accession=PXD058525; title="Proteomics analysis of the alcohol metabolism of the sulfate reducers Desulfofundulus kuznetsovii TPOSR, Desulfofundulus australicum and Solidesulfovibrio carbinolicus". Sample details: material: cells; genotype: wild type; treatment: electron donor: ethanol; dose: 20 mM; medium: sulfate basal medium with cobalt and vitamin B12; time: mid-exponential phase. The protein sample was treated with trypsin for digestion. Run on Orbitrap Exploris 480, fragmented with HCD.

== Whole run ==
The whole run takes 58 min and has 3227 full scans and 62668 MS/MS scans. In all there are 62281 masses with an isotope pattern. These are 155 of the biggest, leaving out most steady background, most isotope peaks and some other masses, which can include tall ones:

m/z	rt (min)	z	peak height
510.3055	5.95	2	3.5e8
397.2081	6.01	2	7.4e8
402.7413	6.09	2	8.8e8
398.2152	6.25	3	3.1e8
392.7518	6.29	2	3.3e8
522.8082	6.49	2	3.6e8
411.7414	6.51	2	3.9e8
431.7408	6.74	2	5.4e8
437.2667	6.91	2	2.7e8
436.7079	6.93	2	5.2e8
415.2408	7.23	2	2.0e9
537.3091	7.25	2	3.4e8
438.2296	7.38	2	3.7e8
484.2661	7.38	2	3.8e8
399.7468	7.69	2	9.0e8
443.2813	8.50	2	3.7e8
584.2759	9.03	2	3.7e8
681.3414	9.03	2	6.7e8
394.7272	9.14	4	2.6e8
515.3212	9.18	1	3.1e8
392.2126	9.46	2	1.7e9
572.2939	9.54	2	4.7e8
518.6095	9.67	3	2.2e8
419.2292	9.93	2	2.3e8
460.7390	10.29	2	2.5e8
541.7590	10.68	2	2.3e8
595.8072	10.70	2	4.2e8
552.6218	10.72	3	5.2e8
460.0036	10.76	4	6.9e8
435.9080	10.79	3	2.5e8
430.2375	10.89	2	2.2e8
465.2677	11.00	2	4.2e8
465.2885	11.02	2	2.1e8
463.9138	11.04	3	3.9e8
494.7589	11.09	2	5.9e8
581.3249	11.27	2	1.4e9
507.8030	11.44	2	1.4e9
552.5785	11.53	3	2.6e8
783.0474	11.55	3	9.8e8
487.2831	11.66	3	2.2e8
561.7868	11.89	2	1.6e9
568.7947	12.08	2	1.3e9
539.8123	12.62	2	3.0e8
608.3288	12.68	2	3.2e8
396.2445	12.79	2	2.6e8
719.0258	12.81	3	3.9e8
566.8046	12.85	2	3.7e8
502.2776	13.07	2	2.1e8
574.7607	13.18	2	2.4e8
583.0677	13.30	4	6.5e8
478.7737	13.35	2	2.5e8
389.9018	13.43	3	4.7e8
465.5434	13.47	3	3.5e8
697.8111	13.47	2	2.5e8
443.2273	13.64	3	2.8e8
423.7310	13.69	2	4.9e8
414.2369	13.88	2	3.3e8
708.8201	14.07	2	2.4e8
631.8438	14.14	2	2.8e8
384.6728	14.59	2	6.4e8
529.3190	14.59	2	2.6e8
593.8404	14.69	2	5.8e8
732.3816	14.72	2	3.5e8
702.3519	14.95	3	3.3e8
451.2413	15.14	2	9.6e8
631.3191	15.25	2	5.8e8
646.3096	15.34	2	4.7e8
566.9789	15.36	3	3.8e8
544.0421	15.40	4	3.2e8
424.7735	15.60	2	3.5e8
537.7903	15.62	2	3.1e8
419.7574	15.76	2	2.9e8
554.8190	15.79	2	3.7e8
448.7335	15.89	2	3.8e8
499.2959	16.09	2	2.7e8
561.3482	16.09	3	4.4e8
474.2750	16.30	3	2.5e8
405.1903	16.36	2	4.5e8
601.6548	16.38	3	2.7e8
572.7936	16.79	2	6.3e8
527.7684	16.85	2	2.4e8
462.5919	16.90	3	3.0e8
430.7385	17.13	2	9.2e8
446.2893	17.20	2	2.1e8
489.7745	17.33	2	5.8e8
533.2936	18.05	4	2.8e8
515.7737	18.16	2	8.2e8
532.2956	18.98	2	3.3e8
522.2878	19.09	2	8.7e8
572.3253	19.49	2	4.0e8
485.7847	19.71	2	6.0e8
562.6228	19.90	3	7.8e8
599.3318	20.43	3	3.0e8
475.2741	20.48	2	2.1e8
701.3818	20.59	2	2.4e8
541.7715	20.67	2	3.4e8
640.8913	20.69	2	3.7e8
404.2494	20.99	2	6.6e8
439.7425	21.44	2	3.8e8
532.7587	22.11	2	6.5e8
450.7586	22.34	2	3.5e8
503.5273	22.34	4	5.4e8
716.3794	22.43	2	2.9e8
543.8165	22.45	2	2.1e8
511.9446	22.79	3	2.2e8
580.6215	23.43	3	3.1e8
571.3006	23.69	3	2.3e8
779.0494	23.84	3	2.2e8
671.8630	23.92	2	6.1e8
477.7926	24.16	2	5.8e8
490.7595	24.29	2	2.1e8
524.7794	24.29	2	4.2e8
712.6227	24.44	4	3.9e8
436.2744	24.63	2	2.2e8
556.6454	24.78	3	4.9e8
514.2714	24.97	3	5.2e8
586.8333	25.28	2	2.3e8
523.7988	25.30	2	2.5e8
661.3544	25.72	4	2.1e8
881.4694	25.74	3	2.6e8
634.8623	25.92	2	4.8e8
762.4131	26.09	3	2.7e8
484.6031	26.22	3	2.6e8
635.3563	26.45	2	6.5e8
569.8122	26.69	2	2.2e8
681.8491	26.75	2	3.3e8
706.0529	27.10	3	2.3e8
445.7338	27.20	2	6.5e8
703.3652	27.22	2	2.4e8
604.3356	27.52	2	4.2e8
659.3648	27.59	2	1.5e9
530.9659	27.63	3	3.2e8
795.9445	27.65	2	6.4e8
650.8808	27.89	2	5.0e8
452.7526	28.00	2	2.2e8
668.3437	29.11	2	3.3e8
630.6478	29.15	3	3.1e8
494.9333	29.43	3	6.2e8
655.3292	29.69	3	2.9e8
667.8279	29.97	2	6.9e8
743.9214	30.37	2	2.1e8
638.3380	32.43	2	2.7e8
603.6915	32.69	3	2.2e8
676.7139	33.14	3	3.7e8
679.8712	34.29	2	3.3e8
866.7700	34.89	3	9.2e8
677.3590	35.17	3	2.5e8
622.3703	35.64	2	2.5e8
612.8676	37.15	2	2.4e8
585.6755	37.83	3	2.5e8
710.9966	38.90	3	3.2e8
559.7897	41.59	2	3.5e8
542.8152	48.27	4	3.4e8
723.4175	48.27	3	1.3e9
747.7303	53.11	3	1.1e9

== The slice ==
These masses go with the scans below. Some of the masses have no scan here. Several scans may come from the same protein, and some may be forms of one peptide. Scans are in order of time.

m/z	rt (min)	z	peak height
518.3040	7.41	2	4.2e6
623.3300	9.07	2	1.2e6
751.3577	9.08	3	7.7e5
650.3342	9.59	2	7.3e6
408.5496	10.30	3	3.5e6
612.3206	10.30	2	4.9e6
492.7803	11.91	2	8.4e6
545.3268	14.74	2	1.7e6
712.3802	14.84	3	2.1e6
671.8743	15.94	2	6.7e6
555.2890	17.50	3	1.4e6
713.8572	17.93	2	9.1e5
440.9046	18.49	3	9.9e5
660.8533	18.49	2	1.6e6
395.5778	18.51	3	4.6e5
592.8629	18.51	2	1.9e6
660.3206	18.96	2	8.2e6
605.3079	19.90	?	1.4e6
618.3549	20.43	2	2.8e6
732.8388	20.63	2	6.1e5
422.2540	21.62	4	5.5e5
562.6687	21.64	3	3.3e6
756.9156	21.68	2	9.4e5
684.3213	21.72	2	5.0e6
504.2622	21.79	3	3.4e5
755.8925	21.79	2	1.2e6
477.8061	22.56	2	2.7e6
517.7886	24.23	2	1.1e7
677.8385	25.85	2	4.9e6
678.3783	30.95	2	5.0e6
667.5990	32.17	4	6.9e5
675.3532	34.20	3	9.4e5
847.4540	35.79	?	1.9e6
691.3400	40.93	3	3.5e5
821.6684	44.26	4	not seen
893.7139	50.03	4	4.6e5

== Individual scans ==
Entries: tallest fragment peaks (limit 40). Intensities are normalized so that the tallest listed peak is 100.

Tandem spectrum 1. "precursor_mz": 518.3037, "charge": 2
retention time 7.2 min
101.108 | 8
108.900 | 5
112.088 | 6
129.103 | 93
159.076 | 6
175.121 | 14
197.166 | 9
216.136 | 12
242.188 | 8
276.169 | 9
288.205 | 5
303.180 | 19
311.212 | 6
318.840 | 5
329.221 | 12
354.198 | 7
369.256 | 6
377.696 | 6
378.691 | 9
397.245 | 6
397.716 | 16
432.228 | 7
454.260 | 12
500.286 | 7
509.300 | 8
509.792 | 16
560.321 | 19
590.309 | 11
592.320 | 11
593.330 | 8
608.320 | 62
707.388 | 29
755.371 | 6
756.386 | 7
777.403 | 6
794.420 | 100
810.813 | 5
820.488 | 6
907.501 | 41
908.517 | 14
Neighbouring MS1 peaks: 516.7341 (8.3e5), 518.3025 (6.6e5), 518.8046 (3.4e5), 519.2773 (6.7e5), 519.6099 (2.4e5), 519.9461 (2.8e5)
Candidate peptides:
- KLSFKEQR | 0.99
From: ABC transporter ATP-binding protein (C3Y92_18655, A0A4P6HSN8, Solidesulfovibrio carbinolicus)
Ion assignments:
m/z 101.108: a1
m/z 112.088: R-NH3 immonium
m/z 175.121: y1
m/z 242.188: b2
m/z 303.180: y2
m/z 311.212: b3-H2O
m/z 329.221: b3
m/z 354.198: y5++
m/z 397.716: y6++
m/z 432.228: y3
m/z 454.260: y7++
m/z 509.300: precursor-H2O++
m/z 509.792: precursor-NH3++
m/z 560.321: y4
m/z 707.388: y5
m/z 777.403: y6-NH3
m/z 794.420: y6
m/z 907.501: y7

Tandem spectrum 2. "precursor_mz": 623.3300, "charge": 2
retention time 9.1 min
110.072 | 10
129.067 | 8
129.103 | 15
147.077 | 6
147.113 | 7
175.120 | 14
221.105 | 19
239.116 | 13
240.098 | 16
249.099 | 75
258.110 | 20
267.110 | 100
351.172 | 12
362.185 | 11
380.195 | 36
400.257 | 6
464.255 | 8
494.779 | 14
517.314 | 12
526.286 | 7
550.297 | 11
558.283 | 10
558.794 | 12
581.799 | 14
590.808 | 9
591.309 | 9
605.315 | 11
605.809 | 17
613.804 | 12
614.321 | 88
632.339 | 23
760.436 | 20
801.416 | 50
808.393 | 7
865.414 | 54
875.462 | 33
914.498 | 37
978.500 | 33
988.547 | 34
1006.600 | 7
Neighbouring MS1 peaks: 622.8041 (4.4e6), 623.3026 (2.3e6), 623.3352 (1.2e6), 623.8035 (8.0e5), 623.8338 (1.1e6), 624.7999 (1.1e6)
Candidate peptides:
- EQLDKDQTLR | 0.99
From: ABC transporter ATP-binding protein (C3Y92_18655, A0A4P6HSN8, Solidesulfovibrio carbinolicus)
Ion assignments:
m/z 175.120: y1
m/z 240.098: b2-H2O
m/z 258.110: b2
m/z 494.779: y8++
m/z 517.314: y4
m/z 550.297: y9-NH3++
m/z 614.321: b5
m/z 632.339: y5
m/z 760.436: y6
m/z 875.462: y7
m/z 988.547: y8
Looks chimeric with: EHIGGGTELGM[Oxidation]K [z=2] - y1 147.113, b2 267.110, y3 351.172, b3 380.195, y4 464.255, y8 808.393, y9 865.414, y10 978.500

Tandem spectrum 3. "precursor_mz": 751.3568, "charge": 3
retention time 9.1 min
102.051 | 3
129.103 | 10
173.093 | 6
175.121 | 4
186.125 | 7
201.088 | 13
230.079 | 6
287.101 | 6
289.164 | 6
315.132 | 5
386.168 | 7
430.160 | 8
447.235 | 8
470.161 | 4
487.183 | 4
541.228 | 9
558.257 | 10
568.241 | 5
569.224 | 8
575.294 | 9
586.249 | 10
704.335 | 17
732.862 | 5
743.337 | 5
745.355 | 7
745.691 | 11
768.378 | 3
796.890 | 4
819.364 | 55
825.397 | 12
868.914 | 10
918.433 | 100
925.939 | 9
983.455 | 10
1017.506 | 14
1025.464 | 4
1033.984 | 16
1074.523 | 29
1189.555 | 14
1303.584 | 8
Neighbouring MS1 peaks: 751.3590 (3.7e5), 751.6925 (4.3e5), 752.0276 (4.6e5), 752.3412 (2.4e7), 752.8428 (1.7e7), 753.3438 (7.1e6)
Candidate peptides:
- GKTDNSGGASGSSADRVTLSDGGR | 0.90
From: Negative regulator of flagellin synthesis (flgM, A0A4V0YQN2, Solidesulfovibrio carbinolicus)
Ion assignments:
m/z 175.121: y1
m/z 186.125: b2
m/z 230.079: internal-DGG
m/z 289.164: y3
m/z 386.168: b9-NH3++
m/z 586.249: b6-NH3
m/z 732.862: y15++
m/z 745.355: precursor-H2O+++
m/z 745.691: precursor-NH3+++
m/z 768.378: y16++
m/z 796.890: y17++
m/z 825.397: y18++
m/z 868.914: y19++
m/z 925.939: y20++
m/z 983.455: y21++
m/z 1025.464: y22-NH3++
m/z 1033.984: y22++
Looks chimeric with: AENDGVVDEQSNAR [z=2] - b2 201.088, b3 315.132, b4 430.160, y4 447.235, b5 487.183, y5 575.294, y6 704.335, y7 819.364, y8 918.433, y9 1017.506, y10 1074.523, y11 1189.555

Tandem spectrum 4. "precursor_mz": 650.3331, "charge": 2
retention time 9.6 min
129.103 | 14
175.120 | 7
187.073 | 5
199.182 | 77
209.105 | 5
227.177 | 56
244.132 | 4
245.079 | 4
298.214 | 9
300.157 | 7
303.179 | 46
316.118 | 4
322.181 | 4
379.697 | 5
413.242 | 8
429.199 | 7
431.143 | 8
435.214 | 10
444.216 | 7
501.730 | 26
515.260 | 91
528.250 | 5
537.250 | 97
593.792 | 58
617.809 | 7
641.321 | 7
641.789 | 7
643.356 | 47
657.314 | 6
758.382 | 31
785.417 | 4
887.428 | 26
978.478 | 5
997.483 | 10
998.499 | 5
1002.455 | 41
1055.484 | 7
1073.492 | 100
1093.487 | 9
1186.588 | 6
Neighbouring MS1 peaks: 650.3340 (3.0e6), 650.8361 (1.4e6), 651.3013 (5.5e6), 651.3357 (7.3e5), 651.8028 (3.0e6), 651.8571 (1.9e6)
Candidate peptides:
- LLADEDKPDAGR | 0.99
From: ABC transporter ATP-binding protein (C3Y92_18655, A0A4P6HSN8, Solidesulfovibrio carbinolicus)
Ion assignments:
m/z 175.120: y1
m/z 187.073: internal-AD
m/z 199.182: a2
m/z 227.177: b2
m/z 244.132: internal-DK
m/z 245.079: internal-DE
m/z 298.214: b3
m/z 300.157: internal-LAD
m/z 303.179: y3
m/z 316.118: internal-ADE
m/z 322.181: y6++
m/z 379.697: y7++
m/z 413.242: b4
m/z 429.199: internal-LADE
m/z 431.143: internal-ADED
m/z 435.214: y8-H2O++
m/z 444.216: y8++
m/z 501.730: y9++
m/z 515.260: y5
m/z 528.250: y10-H2O++
m/z 537.250: y10++
m/z 593.792: y11++
m/z 643.356: y6
m/z 657.314: b6
m/z 758.382: y7
m/z 887.428: y8
m/z 997.483: b9
m/z 1002.455: y9
m/z 1055.484: y10-H2O
m/z 1073.492: y10

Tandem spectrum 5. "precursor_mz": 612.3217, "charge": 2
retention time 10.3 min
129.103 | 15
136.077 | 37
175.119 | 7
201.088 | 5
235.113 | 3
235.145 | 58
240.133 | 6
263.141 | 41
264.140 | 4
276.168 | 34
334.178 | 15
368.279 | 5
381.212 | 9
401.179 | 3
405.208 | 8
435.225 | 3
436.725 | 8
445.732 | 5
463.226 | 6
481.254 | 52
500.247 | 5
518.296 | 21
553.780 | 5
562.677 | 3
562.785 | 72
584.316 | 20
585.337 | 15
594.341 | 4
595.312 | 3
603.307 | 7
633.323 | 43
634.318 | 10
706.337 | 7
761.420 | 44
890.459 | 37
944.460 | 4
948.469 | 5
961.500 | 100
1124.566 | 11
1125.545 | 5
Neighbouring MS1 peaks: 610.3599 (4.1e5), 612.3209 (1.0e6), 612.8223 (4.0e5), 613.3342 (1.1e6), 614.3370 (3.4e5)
Candidate peptides:
- VYAEKDIETR | 0.99
From: ATP-dependent zinc metalloprotease FtsH (ftsH, A0A4P6HID3, Solidesulfovibrio carbinolicus)
Ion assignments:
m/z 136.077: Y immonium
m/z 175.119: y1
m/z 201.088: internal-AE
m/z 235.145: a2
m/z 263.141: b2
m/z 276.168: y2
m/z 334.178: b3
m/z 381.212: y6++
m/z 405.208: y3
m/z 435.225: a4
m/z 436.725: y7-H2O++
m/z 445.732: y7++
m/z 463.226: b4
m/z 481.254: y8++
m/z 518.296: y4
m/z 553.780: y9-H2O++
m/z 562.785: y9++
m/z 603.307: precursor-H2O++
m/z 633.323: y5
m/z 706.337: b6
m/z 761.420: y6
m/z 890.459: y7
m/z 944.460: y8-NH3
m/z 948.469: b8
m/z 961.500: y8
m/z 1124.566: y9

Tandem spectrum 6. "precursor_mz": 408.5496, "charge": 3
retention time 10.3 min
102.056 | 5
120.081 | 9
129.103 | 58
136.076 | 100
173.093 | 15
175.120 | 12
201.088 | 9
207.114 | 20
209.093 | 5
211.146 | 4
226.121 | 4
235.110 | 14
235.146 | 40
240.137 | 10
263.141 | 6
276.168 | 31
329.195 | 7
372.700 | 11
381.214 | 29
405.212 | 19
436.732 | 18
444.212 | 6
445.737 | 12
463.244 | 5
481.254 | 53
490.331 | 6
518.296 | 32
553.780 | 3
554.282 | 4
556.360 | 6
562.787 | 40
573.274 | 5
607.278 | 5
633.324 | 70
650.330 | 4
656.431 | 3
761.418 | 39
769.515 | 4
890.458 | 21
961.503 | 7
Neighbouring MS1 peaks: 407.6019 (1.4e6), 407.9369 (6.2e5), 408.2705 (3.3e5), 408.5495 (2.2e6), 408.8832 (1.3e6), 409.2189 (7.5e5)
The same neutral mass as scan 5, at another charge and at about the same time. Shared peaks include that scan's y5, y6, y6++, y7, y7++, y8, y8++ and y9++.
Candidate peptides:
- VYAEKDIETR | 0.99
From: ATP-dependent zinc metalloprotease FtsH (ftsH, A0A4P6HID3, Solidesulfovibrio carbinolicus)
Ion assignments:
m/z 102.056: E immonium
m/z 136.076: Y immonium
m/z 173.093: internal-AE-CO
m/z 175.120: y1
m/z 201.088: internal-AE
m/z 207.114: internal-YA-CO
m/z 235.110: internal-YA
m/z 235.146: a2
m/z 263.141: b2
m/z 276.168: y2
m/z 372.700: y6-NH3++
m/z 381.214: y6++
m/z 405.212: y3
m/z 436.732: y7-H2O++
m/z 444.212: internal-AEKD
m/z 445.737: y7++
m/z 481.254: y8++
m/z 518.296: y4
m/z 553.780: y9-H2O++
m/z 554.282: y9-H2O++ isotope
m/z 562.787: y9++
m/z 633.324: y5
m/z 761.418: y6
m/z 890.458: y7
m/z 961.503: y8

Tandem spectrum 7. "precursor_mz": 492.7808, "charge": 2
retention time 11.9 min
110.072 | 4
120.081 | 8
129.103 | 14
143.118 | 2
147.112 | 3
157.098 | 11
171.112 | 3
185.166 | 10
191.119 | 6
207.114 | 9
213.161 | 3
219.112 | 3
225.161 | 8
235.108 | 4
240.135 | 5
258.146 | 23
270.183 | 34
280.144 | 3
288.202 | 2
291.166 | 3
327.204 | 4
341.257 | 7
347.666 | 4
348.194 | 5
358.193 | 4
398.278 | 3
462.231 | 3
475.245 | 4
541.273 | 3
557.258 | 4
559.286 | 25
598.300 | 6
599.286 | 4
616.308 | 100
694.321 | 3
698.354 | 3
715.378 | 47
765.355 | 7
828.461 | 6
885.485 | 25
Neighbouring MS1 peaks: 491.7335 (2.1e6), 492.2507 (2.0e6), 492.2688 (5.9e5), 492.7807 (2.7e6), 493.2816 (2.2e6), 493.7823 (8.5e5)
Candidate peptides:
- VGLVGPNGSGK | 0.99
From: ABC transporter ATP-binding protein (C3Y92_18655, A0A4P6HSN8, Solidesulfovibrio carbinolicus)
Ion assignments:
m/z 129.103: a2
m/z 143.118: internal-GL-CO
m/z 147.112: y1
m/z 157.098: b2
m/z 171.112: internal-GL
m/z 185.166: internal-LV-CO
m/z 213.161: internal-LV
m/z 270.183: b3
m/z 280.144: y6++
m/z 291.166: y3
m/z 327.204: internal-GLVG
m/z 348.194: y4
m/z 358.193: y8++
m/z 462.231: y5
m/z 541.273: y6-H2O
m/z 559.286: y6
m/z 598.300: y7-H2O
m/z 599.286: y7-NH3
m/z 616.308: y7
m/z 698.354: y8-NH3
m/z 715.378: y8
m/z 828.461: y9
m/z 885.485: y10

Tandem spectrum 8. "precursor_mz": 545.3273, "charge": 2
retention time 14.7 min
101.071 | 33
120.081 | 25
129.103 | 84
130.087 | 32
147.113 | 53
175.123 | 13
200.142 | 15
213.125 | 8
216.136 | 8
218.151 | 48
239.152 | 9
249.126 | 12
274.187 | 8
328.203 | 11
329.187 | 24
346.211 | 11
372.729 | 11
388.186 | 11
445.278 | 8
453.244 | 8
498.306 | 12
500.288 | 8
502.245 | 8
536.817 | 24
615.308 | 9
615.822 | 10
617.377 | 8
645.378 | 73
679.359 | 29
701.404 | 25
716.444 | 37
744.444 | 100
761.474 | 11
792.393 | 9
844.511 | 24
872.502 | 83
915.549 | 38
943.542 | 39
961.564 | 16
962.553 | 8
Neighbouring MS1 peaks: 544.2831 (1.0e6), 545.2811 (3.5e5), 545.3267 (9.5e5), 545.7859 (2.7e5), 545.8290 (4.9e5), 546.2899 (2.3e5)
Candidate peptides:
- VRELFVQAK | 0.99
From: ATP-dependent zinc metalloprotease FtsH (ftsH, A0A4P6HID3, Solidesulfovibrio carbinolicus)
Ion assignments:
m/z 101.071: Q immonium
m/z 120.081: F immonium
m/z 129.103: y1-H2O
m/z 130.087: y1-NH3
m/z 147.113: y1
m/z 200.142: y2-H2O
m/z 218.151: y2
m/z 239.152: b2-NH3
m/z 329.187: y3-NH3
m/z 346.211: y3
m/z 372.729: b6++
m/z 445.278: y4
m/z 498.306: b4
m/z 536.817: precursor-NH3++
m/z 617.377: a5
m/z 645.378: b5
m/z 716.444: a6
m/z 744.444: b6
m/z 844.511: a7
m/z 872.502: b7
m/z 915.549: a8
m/z 943.542: b8

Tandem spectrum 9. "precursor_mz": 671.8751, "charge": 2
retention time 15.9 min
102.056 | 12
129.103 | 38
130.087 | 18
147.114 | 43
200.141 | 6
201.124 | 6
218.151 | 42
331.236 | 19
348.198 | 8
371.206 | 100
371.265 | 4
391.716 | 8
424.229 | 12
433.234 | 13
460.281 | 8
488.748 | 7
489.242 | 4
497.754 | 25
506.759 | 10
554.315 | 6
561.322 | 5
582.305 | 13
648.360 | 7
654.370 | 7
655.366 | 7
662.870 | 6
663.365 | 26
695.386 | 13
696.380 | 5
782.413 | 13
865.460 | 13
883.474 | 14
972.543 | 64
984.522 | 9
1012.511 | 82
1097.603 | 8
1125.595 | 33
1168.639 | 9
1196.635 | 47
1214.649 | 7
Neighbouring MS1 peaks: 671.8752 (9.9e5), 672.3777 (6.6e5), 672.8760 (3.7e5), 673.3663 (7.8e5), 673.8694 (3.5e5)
Candidate peptides:
- RVDPNLSTELAK | 0.99
From: ATP-dependent zinc metalloprotease FtsH (ftsH, A0A4P6HID3, Solidesulfovibrio carbinolicus)
Ion assignments:
m/z 102.056: E immonium
m/z 129.103: y1-H2O
m/z 130.087: y1-NH3
m/z 147.114: y1
m/z 200.141: y2-H2O
m/z 201.124: y2-NH3
m/z 218.151: y2
m/z 331.236: y3
m/z 348.198: b6++
m/z 371.206: b3
m/z 391.716: b7++
m/z 433.234: b8-H2O++
m/z 460.281: y4
m/z 497.754: b9-H2O++
m/z 506.759: b9++
m/z 561.322: y5
m/z 582.305: b5
m/z 648.360: y6
m/z 662.870: precursor-H2O++
m/z 663.365: precursor-NH3++
m/z 695.386: b6
m/z 782.413: b7
m/z 865.460: b8-H2O
m/z 883.474: b8
m/z 972.543: y9
m/z 984.522: a9
m/z 1012.511: b9
m/z 1097.603: a10
m/z 1125.595: b10
m/z 1168.639: a11
m/z 1196.635: b11

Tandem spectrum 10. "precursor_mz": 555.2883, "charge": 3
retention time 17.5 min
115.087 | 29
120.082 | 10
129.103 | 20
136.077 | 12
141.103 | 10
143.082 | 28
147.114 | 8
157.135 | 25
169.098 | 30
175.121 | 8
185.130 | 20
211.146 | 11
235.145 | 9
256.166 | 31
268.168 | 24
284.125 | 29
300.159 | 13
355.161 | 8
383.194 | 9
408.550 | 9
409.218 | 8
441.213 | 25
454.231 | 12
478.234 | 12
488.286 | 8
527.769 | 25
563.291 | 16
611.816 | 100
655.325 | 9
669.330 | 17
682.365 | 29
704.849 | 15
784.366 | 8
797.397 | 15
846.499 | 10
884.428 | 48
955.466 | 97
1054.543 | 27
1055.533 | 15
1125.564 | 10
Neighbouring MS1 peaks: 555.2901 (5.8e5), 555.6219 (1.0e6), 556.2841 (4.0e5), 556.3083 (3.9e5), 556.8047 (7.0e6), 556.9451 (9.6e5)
Candidate peptides:
- AALADPAVASDGHELAR | 0.99
From: ABC transporter ATP-binding protein (C3Y92_18655, A0A4P6HSN8, Solidesulfovibrio carbinolicus)
Ion assignments:
m/z 115.087: a2
m/z 141.103: internal-PA-CO
m/z 143.082: b2
m/z 157.135: internal-AL-CO
m/z 169.098: internal-PA
m/z 175.121: y1
m/z 185.130: internal-AL
m/z 256.166: b3
m/z 268.168: internal-PAV
m/z 284.125: internal-ADP
m/z 300.159: internal-LAD
m/z 355.161: internal-ADPA
m/z 383.194: internal-DPAV
m/z 478.234: y9++
m/z 488.286: y4
m/z 527.769: y10++
m/z 563.291: y11++
m/z 611.816: y12++
m/z 669.330: y13++
m/z 682.365: y6
m/z 704.849: y14++
m/z 797.397: y7
m/z 884.428: y8
m/z 955.466: y9
m/z 1054.543: y10
m/z 1125.564: y11

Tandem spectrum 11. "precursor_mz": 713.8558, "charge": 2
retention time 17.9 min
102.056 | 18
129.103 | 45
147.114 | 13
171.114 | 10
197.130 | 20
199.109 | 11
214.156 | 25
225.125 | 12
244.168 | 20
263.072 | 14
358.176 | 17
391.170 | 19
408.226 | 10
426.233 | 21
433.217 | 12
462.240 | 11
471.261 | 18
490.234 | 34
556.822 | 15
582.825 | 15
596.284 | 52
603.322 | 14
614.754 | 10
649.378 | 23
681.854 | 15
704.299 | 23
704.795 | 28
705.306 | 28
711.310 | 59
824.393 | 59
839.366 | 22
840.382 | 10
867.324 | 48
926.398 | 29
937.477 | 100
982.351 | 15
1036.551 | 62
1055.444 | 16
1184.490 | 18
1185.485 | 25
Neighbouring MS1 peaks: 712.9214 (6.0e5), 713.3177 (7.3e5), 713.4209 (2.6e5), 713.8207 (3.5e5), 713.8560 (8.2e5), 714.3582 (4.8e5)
Candidate peptides:
- M[Oxidation]DKVLLDYGSGGR | 0.99
From: Hydrogenase expression/formation protein HypE (hypE, A0A4P6HN90, Solidesulfovibrio carbinolicus)
Ion assignments:
m/z 263.072: b2
m/z 391.170: b3
m/z 433.217: y5
m/z 462.240: a4
m/z 490.234: b4
m/z 582.825: y11++
m/z 596.284: y6
m/z 603.322: b5
m/z 681.854: precursor-CH4SO++
m/z 711.310: y7
m/z 824.393: y8
m/z 937.477: y9
m/z 1036.551: y10

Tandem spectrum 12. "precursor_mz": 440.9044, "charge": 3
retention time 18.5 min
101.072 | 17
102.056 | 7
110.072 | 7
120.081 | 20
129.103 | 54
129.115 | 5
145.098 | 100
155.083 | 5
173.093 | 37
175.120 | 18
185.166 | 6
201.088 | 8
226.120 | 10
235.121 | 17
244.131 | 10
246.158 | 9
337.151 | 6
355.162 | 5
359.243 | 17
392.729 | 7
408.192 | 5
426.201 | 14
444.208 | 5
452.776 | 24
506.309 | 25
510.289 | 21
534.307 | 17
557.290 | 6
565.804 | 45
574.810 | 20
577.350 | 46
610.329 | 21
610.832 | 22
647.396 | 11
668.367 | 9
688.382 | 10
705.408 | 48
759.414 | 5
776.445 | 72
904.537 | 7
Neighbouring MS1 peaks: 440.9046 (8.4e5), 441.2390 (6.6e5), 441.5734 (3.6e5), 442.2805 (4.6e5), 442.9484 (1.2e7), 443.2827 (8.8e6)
Candidate peptides:
- TAEDKAQAFLAR | 0.99
From: tRNA (N6-isopentenyl adenosine(37)-C2)-methylthiotransferase MiaB (C3Y92_05505, A0A4P6HI56, Solidesulfovibrio carbinolicus)
Ion assignments:
m/z 101.072: Q immonium
m/z 102.056: E immonium
m/z 120.081: F immonium
m/z 129.115: R immonium
m/z 145.098: a2
m/z 155.083: b2-H2O
m/z 173.093: b2
m/z 175.120: y1
m/z 201.088: internal-AE
m/z 244.131: internal-DK
m/z 246.158: y2
m/z 359.243: y3
m/z 444.208: internal-AEDK
m/z 452.776: y8++
m/z 506.309: y4
m/z 510.289: y9++
m/z 565.804: y10-H2O++
m/z 574.810: y10++
m/z 577.350: y5
m/z 610.329: y11++
m/z 610.832: y11++ isotope
m/z 688.382: y6-NH3
m/z 705.408: y6
m/z 759.414: y7-NH3
m/z 776.445: y7
m/z 904.537: y8

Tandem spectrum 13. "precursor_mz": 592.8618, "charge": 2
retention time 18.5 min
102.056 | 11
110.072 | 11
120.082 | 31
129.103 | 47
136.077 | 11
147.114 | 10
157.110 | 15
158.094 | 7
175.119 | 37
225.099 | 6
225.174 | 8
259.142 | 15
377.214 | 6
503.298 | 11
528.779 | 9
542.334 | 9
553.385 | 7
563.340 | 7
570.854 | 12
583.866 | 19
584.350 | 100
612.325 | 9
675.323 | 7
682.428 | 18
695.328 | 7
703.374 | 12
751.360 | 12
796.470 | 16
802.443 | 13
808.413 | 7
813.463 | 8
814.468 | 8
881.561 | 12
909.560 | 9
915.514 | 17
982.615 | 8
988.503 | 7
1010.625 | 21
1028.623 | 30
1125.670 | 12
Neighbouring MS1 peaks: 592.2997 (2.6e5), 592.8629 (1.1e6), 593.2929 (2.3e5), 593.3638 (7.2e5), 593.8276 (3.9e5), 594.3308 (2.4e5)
Candidate peptides:
- RLLVAENLTR | 0.99
From: ABC transporter ATP-binding protein (C3Y92_18655, A0A4P6HSN8, Solidesulfovibrio carbinolicus)
Ion assignments:
m/z 102.056: E immonium
m/z 157.110: y1-H2O
m/z 158.094: y1-NH3
m/z 175.119: y1
m/z 259.142: y2-NH3
m/z 503.298: y4
m/z 553.385: b5
m/z 584.350: precursor-NH3++
m/z 682.428: b6
m/z 703.374: y6
m/z 796.470: b7
m/z 802.443: y7
m/z 881.561: a8
m/z 909.560: b8
m/z 915.514: y8
m/z 1028.623: y9

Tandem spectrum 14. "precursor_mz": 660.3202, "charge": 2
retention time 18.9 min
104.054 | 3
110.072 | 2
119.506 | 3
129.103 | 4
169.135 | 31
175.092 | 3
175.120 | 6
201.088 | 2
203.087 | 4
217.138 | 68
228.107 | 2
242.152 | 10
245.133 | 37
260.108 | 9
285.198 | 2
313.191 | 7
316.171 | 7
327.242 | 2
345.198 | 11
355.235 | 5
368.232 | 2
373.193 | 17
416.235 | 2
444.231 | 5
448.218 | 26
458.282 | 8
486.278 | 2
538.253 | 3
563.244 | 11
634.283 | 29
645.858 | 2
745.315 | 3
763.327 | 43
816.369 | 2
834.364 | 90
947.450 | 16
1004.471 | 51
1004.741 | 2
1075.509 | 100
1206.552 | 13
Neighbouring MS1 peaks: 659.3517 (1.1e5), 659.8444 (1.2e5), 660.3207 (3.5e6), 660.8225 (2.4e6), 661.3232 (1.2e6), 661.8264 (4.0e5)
Candidate peptides:
- IMAGLAEADSGER | 0.99
From: ABC transporter ATP-binding protein (C3Y92_18655, A0A4P6HSN8, Solidesulfovibrio carbinolicus)
Ion assignments:
m/z 104.054: M immonium
m/z 175.092: internal-MA-CO
m/z 175.120: y1
m/z 201.088: internal-AE
m/z 203.087: internal-MA
m/z 217.138: a2
m/z 242.152: internal-AGL
m/z 245.133: b2
m/z 260.108: internal-MAG
m/z 313.191: internal-AGLA
m/z 316.171: b3
m/z 345.198: a4
m/z 373.193: b4
m/z 448.218: y4
m/z 458.282: a5
m/z 486.278: b5
m/z 538.253: y11++
m/z 563.244: y5
m/z 634.283: y6
m/z 745.315: y7-H2O
m/z 763.327: y7
m/z 834.364: y8
m/z 947.450: y9
m/z 1004.471: y10
m/z 1075.509: y11
m/z 1206.552: y12

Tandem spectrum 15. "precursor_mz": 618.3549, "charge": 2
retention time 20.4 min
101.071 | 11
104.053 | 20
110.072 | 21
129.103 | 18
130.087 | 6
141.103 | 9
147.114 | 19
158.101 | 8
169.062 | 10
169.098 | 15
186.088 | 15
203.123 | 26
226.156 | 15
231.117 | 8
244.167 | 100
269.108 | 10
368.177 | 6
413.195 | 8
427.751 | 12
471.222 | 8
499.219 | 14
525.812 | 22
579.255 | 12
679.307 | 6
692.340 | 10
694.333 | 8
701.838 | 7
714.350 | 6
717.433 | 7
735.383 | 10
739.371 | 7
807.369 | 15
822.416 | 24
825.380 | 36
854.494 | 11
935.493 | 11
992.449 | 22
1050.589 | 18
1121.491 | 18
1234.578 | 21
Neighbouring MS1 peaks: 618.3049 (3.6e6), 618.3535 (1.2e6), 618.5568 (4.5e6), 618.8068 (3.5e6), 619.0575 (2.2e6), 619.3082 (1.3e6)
Candidate peptides:
- GQPVHLVTWAK | 0.90
From: ABC transporter ATP-binding protein (C3Y92_18655, A0A4P6HSN8, Solidesulfovibrio carbinolicus)
Ion assignments:
m/z 101.071: Q immonium
m/z 110.072: H immonium
m/z 129.103: y1-H2O
m/z 130.087: y1-NH3
m/z 147.114: y1
m/z 169.062: b2-NH3
m/z 186.088: b2
m/z 427.751: y7++
m/z 525.812: y9++
m/z 717.433: y6
m/z 854.494: y7
Looks chimeric with: MVMHPTQPALEGQDISGYRDPK [z=4] - b2 231.117, y2 244.167, b4 499.219, y6 735.383, y7 822.416, b7 825.380

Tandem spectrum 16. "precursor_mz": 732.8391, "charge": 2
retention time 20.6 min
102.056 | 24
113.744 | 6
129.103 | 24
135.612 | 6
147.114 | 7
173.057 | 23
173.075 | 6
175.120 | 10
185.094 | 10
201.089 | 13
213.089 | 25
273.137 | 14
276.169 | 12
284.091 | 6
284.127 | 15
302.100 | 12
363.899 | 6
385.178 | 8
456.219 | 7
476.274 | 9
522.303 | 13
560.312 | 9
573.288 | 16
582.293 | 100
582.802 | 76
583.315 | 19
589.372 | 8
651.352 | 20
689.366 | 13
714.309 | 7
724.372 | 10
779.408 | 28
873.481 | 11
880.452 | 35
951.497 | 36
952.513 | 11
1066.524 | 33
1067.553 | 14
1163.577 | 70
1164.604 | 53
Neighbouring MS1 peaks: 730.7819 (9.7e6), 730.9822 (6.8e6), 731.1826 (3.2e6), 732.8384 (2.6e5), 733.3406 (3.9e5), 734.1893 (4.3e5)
Candidate peptides:
- DGEPDATQEFVTR | 0.99
From: ATP-dependent zinc metalloprotease FtsH (ftsH, A0A4P6HID3, Solidesulfovibrio carbinolicus)
Ion assignments:
m/z 102.056: E immonium
m/z 173.057: b2
m/z 175.120: y1
m/z 185.094: internal-PD-CO
m/z 213.089: internal-PD
m/z 276.169: y2
m/z 284.091: b3-H2O
m/z 284.127: internal-GEP
m/z 302.100: b3
m/z 522.303: y4
m/z 573.288: y10-H2O++
m/z 582.293: y10++
m/z 651.352: y5
m/z 779.408: y6
m/z 880.452: y7
m/z 951.497: y8
m/z 1066.524: y9
m/z 1163.577: y10

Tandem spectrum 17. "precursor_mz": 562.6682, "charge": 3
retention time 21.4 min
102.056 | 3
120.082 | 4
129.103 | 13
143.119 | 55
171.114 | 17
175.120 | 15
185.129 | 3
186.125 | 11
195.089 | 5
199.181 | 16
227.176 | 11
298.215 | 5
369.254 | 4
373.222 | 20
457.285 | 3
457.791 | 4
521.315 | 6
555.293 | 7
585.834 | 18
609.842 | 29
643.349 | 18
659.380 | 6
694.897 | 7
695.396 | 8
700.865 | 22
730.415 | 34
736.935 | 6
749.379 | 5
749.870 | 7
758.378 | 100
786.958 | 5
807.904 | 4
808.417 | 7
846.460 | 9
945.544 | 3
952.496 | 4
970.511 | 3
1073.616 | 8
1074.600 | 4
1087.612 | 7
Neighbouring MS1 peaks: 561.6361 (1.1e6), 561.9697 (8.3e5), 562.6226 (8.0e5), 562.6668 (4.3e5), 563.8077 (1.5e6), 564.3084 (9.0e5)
Candidate peptides:
- LLAAVPGVHALRDPTR | 0.90
From: Hydrogenase expression/formation protein HypE (hypE, A0A4P6HN90, Solidesulfovibrio carbinolicus)
Ion assignments:
m/z 175.120: y1
m/z 199.181: a2
m/z 227.176: b2
m/z 298.215: b3
m/z 369.254: b4
m/z 373.222: y3
m/z 609.842: y11++
m/z 659.380: y12++
m/z 694.897: y13++
m/z 695.396: y13++ isotope
m/z 730.415: y14++
m/z 786.958: y15++

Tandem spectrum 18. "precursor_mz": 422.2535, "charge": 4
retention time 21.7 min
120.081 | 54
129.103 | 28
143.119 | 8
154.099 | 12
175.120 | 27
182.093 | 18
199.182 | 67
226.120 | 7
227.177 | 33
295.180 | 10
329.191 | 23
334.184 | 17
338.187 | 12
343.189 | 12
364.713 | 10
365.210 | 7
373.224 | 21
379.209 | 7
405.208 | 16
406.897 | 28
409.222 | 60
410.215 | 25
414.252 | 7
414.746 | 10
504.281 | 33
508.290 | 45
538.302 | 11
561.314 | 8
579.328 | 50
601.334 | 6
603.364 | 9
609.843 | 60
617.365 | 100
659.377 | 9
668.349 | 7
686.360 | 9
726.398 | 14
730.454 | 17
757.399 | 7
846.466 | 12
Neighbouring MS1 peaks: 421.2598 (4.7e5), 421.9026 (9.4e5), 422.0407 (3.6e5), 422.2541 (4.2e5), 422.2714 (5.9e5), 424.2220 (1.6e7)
Same neutral mass as scan 17, in a different charge state and at about the same time. Recurring here: scan 17's b2, y1, y3, y11++ and y12++.
Candidate peptides:
- LLAAVPGVHALRDPTR | 0.90
From: Hydrogenase expression/formation protein HypE (hypE, A0A4P6HN90, Solidesulfovibrio carbinolicus)
Ion assignments:
m/z 175.120: y1
m/z 199.182: a2
m/z 227.177: b2
m/z 373.224: y3
m/z 406.897: y11+++
m/z 561.314: y10++
m/z 601.334: y11-NH3++
m/z 609.843: y11++
m/z 659.377: y12++

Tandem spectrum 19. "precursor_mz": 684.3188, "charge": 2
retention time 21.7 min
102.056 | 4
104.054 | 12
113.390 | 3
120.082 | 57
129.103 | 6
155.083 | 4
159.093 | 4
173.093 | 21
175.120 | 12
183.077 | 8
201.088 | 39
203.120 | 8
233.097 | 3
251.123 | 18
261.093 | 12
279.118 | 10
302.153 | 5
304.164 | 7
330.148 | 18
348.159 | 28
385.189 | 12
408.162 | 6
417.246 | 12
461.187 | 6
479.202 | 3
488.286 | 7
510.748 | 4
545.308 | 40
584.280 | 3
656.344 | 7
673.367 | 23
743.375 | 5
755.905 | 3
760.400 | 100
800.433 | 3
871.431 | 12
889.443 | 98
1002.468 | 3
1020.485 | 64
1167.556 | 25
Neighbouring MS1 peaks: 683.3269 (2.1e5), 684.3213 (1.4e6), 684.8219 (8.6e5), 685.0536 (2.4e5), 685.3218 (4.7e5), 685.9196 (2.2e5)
Candidate peptides:
- EAFMESQGALER | 0.99
From: ABC transporter ATP-binding protein (C3Y92_18655, A0A4P6HSN8, Solidesulfovibrio carbinolicus)
Ion assignments:
m/z 102.056: a1
m/z 104.054: M immonium
m/z 120.082: F immonium
m/z 173.093: a2
m/z 175.120: y1
m/z 183.077: b2-H2O
m/z 201.088: b2
m/z 233.097: internal-ME-CO
m/z 251.123: internal-FM-CO
m/z 261.093: internal-ME
m/z 279.118: internal-FM
m/z 304.164: y2
m/z 330.148: b3-H2O
m/z 348.159: b3
m/z 408.162: internal-FME
m/z 417.246: y3
m/z 461.187: b4-H2O
m/z 479.202: b4
m/z 488.286: y4
m/z 510.748: y9++
m/z 545.308: y5
m/z 584.280: y10++
m/z 656.344: y6-NH3
m/z 673.367: y6
m/z 743.375: y7-NH3
m/z 760.400: y7
m/z 871.431: y8-H2O
m/z 889.443: y8
m/z 1002.468: y9-H2O
m/z 1020.485: y9
m/z 1167.556: y10

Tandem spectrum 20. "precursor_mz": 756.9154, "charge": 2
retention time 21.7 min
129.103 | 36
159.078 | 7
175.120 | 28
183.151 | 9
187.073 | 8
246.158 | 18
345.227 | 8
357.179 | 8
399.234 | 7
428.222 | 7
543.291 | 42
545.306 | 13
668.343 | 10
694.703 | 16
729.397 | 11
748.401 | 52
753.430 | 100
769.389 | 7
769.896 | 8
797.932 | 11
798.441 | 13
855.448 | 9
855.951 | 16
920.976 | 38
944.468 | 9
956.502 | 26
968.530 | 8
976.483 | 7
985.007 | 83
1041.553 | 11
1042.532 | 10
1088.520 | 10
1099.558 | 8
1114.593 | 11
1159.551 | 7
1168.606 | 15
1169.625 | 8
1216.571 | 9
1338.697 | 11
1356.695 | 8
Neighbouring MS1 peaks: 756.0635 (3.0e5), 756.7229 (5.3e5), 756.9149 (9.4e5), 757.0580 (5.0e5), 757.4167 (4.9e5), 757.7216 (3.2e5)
Candidate peptides:
- RLEAVQAAEAEVAR | 0.99
From: ABC transporter ATP-binding protein (C3Y92_18655, A0A4P6HSN8, Solidesulfovibrio carbinolicus)
Ion assignments:
m/z 175.120: y1
m/z 246.158: y2
m/z 345.227: y3
m/z 399.234: b3
m/z 545.306: y5
m/z 748.401: precursor-NH3++
m/z 944.468: y9
m/z 968.530: b9
m/z 1114.593: y11
m/z 1168.606: b11
m/z 1338.697: b13
m/z 1356.695: y13

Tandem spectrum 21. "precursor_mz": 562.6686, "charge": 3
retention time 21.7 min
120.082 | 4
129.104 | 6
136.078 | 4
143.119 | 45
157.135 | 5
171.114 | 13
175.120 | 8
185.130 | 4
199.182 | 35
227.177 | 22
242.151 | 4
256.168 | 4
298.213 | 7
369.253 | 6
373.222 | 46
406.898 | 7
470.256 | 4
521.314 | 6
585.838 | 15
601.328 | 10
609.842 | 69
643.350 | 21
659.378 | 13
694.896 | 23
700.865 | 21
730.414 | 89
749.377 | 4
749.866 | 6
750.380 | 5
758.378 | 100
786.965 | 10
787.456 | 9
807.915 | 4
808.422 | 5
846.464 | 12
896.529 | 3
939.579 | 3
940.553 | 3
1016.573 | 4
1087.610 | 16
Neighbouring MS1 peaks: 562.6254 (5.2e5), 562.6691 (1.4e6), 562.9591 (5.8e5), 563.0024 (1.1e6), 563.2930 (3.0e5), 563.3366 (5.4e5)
The same neutral mass as scan 18, in a different charge state and at about the same time. Recurring here: scan 18's b2, y1, y3, y11++ and y12++.
Candidate peptides:
- LLAAVPGVHALRDPTR | 0.90
From: Hydrogenase expression/formation protein HypE (hypE, A0A4P6HN90, Solidesulfovibrio carbinolicus)
Ion assignments:
m/z 143.119: internal-AV-CO
m/z 157.135: internal-LA-CO
m/z 171.114: internal-AV
m/z 175.120: y1
m/z 185.130: internal-LA
m/z 199.182: a2
m/z 227.177: b2
m/z 242.151: internal-AAV
m/z 256.168: internal-LAA
m/z 298.213: b3
m/z 369.253: b4
m/z 373.222: y3
m/z 601.328: y11-NH3++
m/z 609.842: y11++
m/z 659.378: y12++
m/z 694.896: y13++
m/z 730.414: y14++

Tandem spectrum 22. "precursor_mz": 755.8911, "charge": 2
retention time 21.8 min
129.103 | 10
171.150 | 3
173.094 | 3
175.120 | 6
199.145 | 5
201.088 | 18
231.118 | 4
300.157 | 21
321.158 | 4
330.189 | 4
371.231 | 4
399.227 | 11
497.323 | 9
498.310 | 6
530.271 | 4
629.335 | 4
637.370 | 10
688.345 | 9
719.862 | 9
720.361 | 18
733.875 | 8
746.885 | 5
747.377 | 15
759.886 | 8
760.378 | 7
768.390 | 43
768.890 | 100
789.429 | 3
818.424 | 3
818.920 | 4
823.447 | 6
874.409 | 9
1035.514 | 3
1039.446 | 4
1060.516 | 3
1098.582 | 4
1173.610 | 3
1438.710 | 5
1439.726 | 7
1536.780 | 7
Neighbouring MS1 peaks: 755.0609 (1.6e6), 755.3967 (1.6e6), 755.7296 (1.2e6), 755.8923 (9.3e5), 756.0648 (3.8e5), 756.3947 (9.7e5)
Candidate peptides:
- RAFTPDADSVIYR | 0.99
From: ABC transporter ATP-binding protein (C3Y92_18655, A0A4P6HSN8, Solidesulfovibrio carbinolicus)
Ion assignments:
m/z 175.120: y1
m/z 321.158: y2-NH3
m/z 637.370: y5
m/z 688.345: b6
m/z 746.885: precursor-H2O++
m/z 747.377: precursor-NH3++
m/z 823.447: y7
m/z 874.409: b8
m/z 1035.514: y9
m/z 1060.516: b10
m/z 1173.610: b11
Looks chimeric with: AEVVVMVPPGADAHTYEPKPR [z=3] - b2 201.088, b3 300.157, b4 399.227, y4 497.323, b6 629.335, y6 789.429, y9 1098.582, y13 1438.710

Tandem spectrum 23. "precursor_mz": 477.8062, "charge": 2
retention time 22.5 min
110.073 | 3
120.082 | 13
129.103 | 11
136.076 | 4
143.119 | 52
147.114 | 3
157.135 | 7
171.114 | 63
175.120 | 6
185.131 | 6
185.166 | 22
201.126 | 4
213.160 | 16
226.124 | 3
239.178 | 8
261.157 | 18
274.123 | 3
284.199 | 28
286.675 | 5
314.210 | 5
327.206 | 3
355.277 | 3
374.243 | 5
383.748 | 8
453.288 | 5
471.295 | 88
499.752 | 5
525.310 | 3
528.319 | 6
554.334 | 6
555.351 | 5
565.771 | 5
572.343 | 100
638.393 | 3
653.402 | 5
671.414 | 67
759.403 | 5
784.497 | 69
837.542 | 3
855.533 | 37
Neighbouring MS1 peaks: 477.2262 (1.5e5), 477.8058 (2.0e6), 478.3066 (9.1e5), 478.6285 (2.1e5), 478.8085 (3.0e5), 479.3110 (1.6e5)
Candidate peptides:
- VALVTPLGGK | 0.99
From: Hydrogenase expression/formation protein HypE (hypE, A0A4P6HN90, Solidesulfovibrio carbinolicus)
Ion assignments:
m/z 129.103: y1-H2O
m/z 143.119: a2
m/z 147.114: y1
m/z 157.135: internal-AL-CO
m/z 171.114: b2
m/z 185.131: internal-AL
m/z 185.166: internal-LV-CO
m/z 201.126: internal-VT
m/z 213.160: internal-LV
m/z 261.157: y3
m/z 284.199: b3
m/z 286.675: y6++
m/z 314.210: internal-LVT
m/z 327.206: y7-H2O++
m/z 374.243: y4
m/z 383.748: y8-H2O++
m/z 471.295: y5
m/z 554.334: y6-H2O
m/z 572.343: y6
m/z 653.402: y7-H2O
m/z 671.414: y7
m/z 784.497: y8
m/z 855.533: y9

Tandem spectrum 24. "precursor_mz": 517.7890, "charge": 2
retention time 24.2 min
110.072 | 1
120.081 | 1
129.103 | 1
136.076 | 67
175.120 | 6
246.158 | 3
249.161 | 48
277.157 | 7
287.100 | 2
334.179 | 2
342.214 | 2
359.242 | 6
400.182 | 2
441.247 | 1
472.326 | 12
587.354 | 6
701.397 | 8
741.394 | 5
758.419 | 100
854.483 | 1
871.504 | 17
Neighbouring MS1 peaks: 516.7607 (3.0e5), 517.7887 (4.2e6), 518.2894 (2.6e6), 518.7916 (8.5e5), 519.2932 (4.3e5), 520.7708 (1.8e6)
Candidate peptides:
- YLGNDILAR | 0.99
From: Hydrogenase expression/formation protein HypE (hypE, A0A4P6HN90, Solidesulfovibrio carbinolicus)
Ion assignments:
m/z 136.076: Y immonium
m/z 175.120: y1
m/z 246.158: y2
m/z 249.161: a2
m/z 277.157: b2
m/z 287.100: internal-GND
m/z 334.179: b3
m/z 342.214: y3-NH3
m/z 359.242: y3
m/z 400.182: internal-LGND
m/z 472.326: y4
m/z 587.354: y5
m/z 701.397: y6
m/z 741.394: y7-NH3
m/z 758.419: y7
m/z 854.483: y8-NH3
m/z 871.504: y8

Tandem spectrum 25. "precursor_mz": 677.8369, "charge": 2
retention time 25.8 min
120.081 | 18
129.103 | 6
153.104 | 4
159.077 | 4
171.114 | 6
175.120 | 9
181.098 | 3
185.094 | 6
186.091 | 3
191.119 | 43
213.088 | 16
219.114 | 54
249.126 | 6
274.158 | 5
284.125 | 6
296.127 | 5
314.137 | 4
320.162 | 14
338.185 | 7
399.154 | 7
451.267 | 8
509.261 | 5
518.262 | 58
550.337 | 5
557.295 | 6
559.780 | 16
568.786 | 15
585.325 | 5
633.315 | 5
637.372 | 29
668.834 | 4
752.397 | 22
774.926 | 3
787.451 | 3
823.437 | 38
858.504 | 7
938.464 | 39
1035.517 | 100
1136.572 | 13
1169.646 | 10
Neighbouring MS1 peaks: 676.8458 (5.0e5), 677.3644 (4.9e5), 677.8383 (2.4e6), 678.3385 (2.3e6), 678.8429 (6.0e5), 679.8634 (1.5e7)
Compared with scan 22, this peptide measures about 156.11 Da lighter. The peaks in common include scan 22's y1, y5, y7 and y9.
Candidate peptides:
- AFTPDADSVIYR | 0.99
From: ABC transporter ATP-binding protein (C3Y92_18655, A0A4P6HSN8, Solidesulfovibrio carbinolicus)
Ion assignments:
m/z 120.081: F immonium
m/z 175.120: y1
m/z 185.094: internal-PD-CO
m/z 191.119: a2
m/z 213.088: internal-PD
m/z 219.114: b2
m/z 249.126: internal-FT
m/z 284.125: internal-PDA
m/z 296.127: internal-TPD-H2O
m/z 314.137: internal-TPD
m/z 320.162: b3
m/z 338.185: y2
m/z 399.154: internal-PDAD
m/z 451.267: y3
m/z 509.261: y9-H2O++
m/z 518.262: y9++
m/z 550.337: y4
m/z 559.780: y10-H2O++
m/z 568.786: y10++
m/z 633.315: y11-H2O++
m/z 637.372: y5
m/z 668.834: precursor-H2O++
m/z 752.397: y6
m/z 823.437: y7
m/z 938.464: y8
m/z 1035.517: y9
m/z 1136.572: y10

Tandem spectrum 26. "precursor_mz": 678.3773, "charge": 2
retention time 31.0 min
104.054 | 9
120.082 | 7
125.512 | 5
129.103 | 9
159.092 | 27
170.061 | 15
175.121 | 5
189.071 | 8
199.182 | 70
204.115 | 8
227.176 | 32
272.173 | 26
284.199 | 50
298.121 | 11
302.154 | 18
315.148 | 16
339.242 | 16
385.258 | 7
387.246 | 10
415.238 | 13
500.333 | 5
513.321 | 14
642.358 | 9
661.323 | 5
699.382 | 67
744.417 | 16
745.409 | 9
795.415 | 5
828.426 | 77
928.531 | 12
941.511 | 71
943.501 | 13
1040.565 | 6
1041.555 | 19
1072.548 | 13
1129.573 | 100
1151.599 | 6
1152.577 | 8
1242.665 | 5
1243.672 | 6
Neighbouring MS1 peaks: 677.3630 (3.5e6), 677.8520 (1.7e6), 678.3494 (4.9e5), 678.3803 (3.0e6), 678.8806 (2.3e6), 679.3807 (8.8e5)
Candidate peptides:
- LLGMLEGEQLPR | 0.99
From: Hydrogenase expression/formation protein HypE (hypE, A0A4P6HN90, Solidesulfovibrio carbinolicus)
Ion assignments:
m/z 104.054: M immonium
m/z 175.121: y1
m/z 189.071: internal-GM
m/z 199.182: a2
m/z 227.176: b2
m/z 272.173: y2
m/z 284.199: b3
m/z 302.154: internal-LGM
m/z 385.258: y3
m/z 387.246: a4
m/z 415.238: b4
m/z 513.321: y4
m/z 642.358: y5
m/z 699.382: y6
m/z 828.426: y7
m/z 941.511: y8
m/z 1072.548: y9
m/z 1129.573: y10
m/z 1242.665: y11
m/z 1243.672: y11 isotope

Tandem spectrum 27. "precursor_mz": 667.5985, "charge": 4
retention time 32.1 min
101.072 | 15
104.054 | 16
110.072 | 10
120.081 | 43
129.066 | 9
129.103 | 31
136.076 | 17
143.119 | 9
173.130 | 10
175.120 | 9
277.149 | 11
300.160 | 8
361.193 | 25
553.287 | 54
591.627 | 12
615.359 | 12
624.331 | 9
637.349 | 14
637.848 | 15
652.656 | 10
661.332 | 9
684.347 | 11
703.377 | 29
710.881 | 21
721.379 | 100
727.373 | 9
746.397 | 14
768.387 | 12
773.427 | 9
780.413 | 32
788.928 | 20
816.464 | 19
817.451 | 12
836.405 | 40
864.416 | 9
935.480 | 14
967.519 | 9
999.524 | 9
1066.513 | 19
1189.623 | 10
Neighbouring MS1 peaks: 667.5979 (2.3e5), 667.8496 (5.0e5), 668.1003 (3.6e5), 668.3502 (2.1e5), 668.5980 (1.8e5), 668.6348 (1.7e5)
Candidate peptides:
- GAADKIFINTTGIGEIMVDPAPSGHR | 0.90
From: Hydrogenase expression/formation protein HypE (hypE, A0A4P6HN90, Solidesulfovibrio carbinolicus)
Ion assignments:
m/z 101.072: a2
m/z 104.054: M immonium
m/z 110.072: H immonium
m/z 120.081: F immonium
m/z 129.066: b2
m/z 175.120: y1
m/z 277.149: y5++
m/z 300.160: internal-IGE
m/z 361.193: y7++
m/z 553.287: y5
m/z 624.331: y6
m/z 703.377: b7
m/z 721.379: y7
m/z 768.387: y15++
m/z 816.464: b8
m/z 836.405: y8
m/z 935.480: y9
m/z 1066.513: y10
m/z 1189.623: b12

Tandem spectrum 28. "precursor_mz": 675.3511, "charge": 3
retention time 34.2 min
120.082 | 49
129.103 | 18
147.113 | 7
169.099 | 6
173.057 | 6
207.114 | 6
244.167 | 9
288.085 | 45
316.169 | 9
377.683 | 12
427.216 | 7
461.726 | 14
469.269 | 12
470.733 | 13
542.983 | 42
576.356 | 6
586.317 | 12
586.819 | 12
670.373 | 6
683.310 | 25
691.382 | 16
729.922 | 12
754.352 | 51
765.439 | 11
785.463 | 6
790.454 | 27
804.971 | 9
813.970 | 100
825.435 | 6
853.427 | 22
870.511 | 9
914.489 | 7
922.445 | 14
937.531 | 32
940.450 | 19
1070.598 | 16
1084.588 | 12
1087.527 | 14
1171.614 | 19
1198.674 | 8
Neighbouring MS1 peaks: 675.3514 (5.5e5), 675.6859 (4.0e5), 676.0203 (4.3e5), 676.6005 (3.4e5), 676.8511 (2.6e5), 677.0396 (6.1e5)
Candidate peptides:
- RPNDAEAVSFFVDKLGMK | 0.99
From: tRNA (N6-isopentenyl adenosine(37)-C2)-methylthiotransferase MiaB (C3Y92_05505, A0A4P6HI56, Solidesulfovibrio carbinolicus)
Ion assignments:
m/z 120.082: F immonium
m/z 129.103: y1-H2O
m/z 147.113: y1
m/z 377.683: b7++
m/z 427.216: b8++
m/z 461.726: b9-H2O++
m/z 469.269: y8++
m/z 470.733: b9++
m/z 576.356: y5
m/z 586.317: y10++
m/z 586.819: y10++ isotope
m/z 683.310: b6
m/z 691.382: y6
m/z 754.352: b7
m/z 790.454: y7
m/z 853.427: b8
m/z 922.445: b9-H2O
m/z 937.531: y8
m/z 940.450: b9
m/z 1084.588: y9
m/z 1087.527: b10
m/z 1171.614: y10

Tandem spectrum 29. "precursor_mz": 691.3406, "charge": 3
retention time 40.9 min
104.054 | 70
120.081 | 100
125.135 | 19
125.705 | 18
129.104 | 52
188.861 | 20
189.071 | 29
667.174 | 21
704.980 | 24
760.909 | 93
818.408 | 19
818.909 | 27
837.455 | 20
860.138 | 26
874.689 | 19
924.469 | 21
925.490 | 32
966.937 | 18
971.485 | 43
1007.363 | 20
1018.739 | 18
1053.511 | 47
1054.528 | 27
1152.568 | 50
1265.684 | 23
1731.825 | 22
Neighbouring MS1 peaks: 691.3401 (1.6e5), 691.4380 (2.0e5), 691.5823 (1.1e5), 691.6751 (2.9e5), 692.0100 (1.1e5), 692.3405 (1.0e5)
Candidate peptides:
- MGFTDPSALVESFSGGWRK | 0.90
From: ABC transporter ATP-binding protein (C3Y92_18655, A0A4P6HSN8, Solidesulfovibrio carbinolicus)
Ion assignments:
m/z 104.054: M immonium
m/z 120.081: F immonium
m/z 129.104: y1-H2O
m/z 189.071: b2
m/z 760.909: y14++
m/z 818.408: y15++
m/z 818.909: y15++ isotope
m/z 924.469: y8
m/z 1053.511: y9
m/z 1152.568: y10
m/z 1265.684: y11

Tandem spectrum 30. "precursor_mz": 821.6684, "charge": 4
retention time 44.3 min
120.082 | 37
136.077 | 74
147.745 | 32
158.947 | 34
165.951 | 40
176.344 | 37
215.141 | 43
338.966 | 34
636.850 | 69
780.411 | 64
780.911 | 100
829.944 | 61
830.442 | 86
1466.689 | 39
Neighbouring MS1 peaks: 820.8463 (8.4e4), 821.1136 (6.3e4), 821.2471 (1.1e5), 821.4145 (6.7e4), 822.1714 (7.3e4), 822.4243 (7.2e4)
Candidate peptides: unknown

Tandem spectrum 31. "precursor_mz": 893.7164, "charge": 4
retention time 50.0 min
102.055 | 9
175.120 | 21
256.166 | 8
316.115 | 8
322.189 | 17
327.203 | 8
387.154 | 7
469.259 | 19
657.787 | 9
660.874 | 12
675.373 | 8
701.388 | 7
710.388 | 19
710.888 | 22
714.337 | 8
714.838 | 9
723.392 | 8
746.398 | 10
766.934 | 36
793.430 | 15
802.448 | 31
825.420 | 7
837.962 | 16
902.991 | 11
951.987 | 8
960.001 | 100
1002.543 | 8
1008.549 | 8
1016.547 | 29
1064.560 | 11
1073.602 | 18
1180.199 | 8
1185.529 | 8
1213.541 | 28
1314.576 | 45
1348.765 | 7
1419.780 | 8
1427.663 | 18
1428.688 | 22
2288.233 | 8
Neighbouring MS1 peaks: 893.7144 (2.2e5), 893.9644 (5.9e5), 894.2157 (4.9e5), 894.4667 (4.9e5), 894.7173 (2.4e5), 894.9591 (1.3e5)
Candidate peptides: not identified

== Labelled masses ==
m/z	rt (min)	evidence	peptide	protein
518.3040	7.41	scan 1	KLSFKEQR	ABC transporter ATP-binding protein (A0A4P6HSN8)
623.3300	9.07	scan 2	EQLDKDQTLR	ABC transporter ATP-binding protein (A0A4P6HSN8)
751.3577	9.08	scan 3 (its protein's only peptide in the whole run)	GKTDNSGGASGSSADRVTLSDGGR	flgM (rests on one peptide)
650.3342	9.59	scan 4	LLADEDKPDAGR	ABC transporter ATP-binding protein (A0A4P6HSN8)
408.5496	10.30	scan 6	VYAEKDIETR	ftsH
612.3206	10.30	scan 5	VYAEKDIETR	ftsH
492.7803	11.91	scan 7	VGLVGPNGSGK	ABC transporter ATP-binding protein (A0A4P6HSN8)
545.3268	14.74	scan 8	VRELFVQAK	ftsH
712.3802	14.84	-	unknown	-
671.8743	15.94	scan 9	RVDPNLSTELAK	ftsH
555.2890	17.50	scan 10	AALADPAVASDGHELAR	ABC transporter ATP-binding protein (A0A4P6HSN8)
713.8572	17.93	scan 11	M[Oxidation]DKVLLDYGSGGR	hypE
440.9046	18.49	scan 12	TAEDKAQAFLAR	tRNA (N6-isopentenyl adenosine(37)-C2)-methylthiotransferase MiaB (A0A4P6HI56)
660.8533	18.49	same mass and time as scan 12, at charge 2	TAEDKAQAFLAR	tRNA (N6-isopentenyl adenosine(37)-C2)-methylthiotransferase MiaB (A0A4P6HI56)
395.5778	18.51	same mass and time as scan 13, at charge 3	RLLVAENLTR	ABC transporter ATP-binding protein (A0A4P6HSN8)
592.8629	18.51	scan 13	RLLVAENLTR	ABC transporter ATP-binding protein (A0A4P6HSN8)
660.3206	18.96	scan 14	IMAGLAEADSGER	ABC transporter ATP-binding protein (A0A4P6HSN8)
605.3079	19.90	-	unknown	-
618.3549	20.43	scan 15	GQPVHLVTWAK	ABC transporter ATP-binding protein (A0A4P6HSN8)
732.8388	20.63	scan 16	DGEPDATQEFVTR	ftsH
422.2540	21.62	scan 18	LLAAVPGVHALRDPTR	hypE
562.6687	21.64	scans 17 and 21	LLAAVPGVHALRDPTR	hypE
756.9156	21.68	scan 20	RLEAVQAAEAEVAR	ABC transporter ATP-binding protein (A0A4P6HSN8)
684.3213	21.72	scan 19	EAFMESQGALER	ABC transporter ATP-binding protein (A0A4P6HSN8)
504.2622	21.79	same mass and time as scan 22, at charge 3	RAFTPDADSVIYR	ABC transporter ATP-binding protein (A0A4P6HSN8)
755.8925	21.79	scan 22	RAFTPDADSVIYR	ABC transporter ATP-binding protein (A0A4P6HSN8)
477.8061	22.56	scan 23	VALVTPLGGK	hypE
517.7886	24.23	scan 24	YLGNDILAR	hypE
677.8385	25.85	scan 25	AFTPDADSVIYR	ABC transporter ATP-binding protein (A0A4P6HSN8)
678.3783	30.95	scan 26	LLGMLEGEQLPR	hypE
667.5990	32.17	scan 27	GAADKIFINTTGIGEIMVDPAPSGHR	hypE
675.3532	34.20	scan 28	RPNDAEAVSFFVDKLGMK	tRNA (N6-isopentenyl adenosine(37)-C2)-methylthiotransferase MiaB (A0A4P6HI56)
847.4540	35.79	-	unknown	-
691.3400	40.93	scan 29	MGFTDPSALVESFSGGWRK	ABC transporter ATP-binding protein (A0A4P6HSN8)
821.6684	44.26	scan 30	unknown	-
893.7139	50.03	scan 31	unknown	-

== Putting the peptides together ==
- Scans 1, 2, 4, 7, 10, 13, 14, 15, 19, 20, 22, 25 and 29: 13 peptides of ABC transporter ATP-binding protein (C3Y92_18655, A0A4P6HSN8, Solidesulfovibrio carbinolicus). These scans cover residues 34-44, 50-62, 115-133, 219-230, 294-303, 340-351, 368-401, 536-543 and 564-594 of its 607 residues.
- Scans 5, 6, 8, 9 and 16: 4 peptides of ATP-dependent zinc metalloprotease FtsH (ftsH, A0A4P6HID3, Solidesulfovibrio carbinolicus). These scans cover residues 72-96, 150-159 and 242-250 of its 612 residues.
- Scans 11, 17, 18, 21, 23, 24, 26 and 27: 6 peptides of Hydrogenase expression/formation protein HypE (hypE, A0A4P6HN90, Solidesulfovibrio carbinolicus). These scans cover residues 1-13, 26-34, 132-157, 204-219, 309-318 and 320-331 of its 333 residues.
- Scans 12 and 28: 2 peptides of tRNA (N6-isopentenyl adenosine(37)-C2)-methylthiotransferase MiaB (C3Y92_05505, A0A4P6HI56, Solidesulfovibrio carbinolicus). These scans cover residues 284-301 and 373-384 of its 447 residues.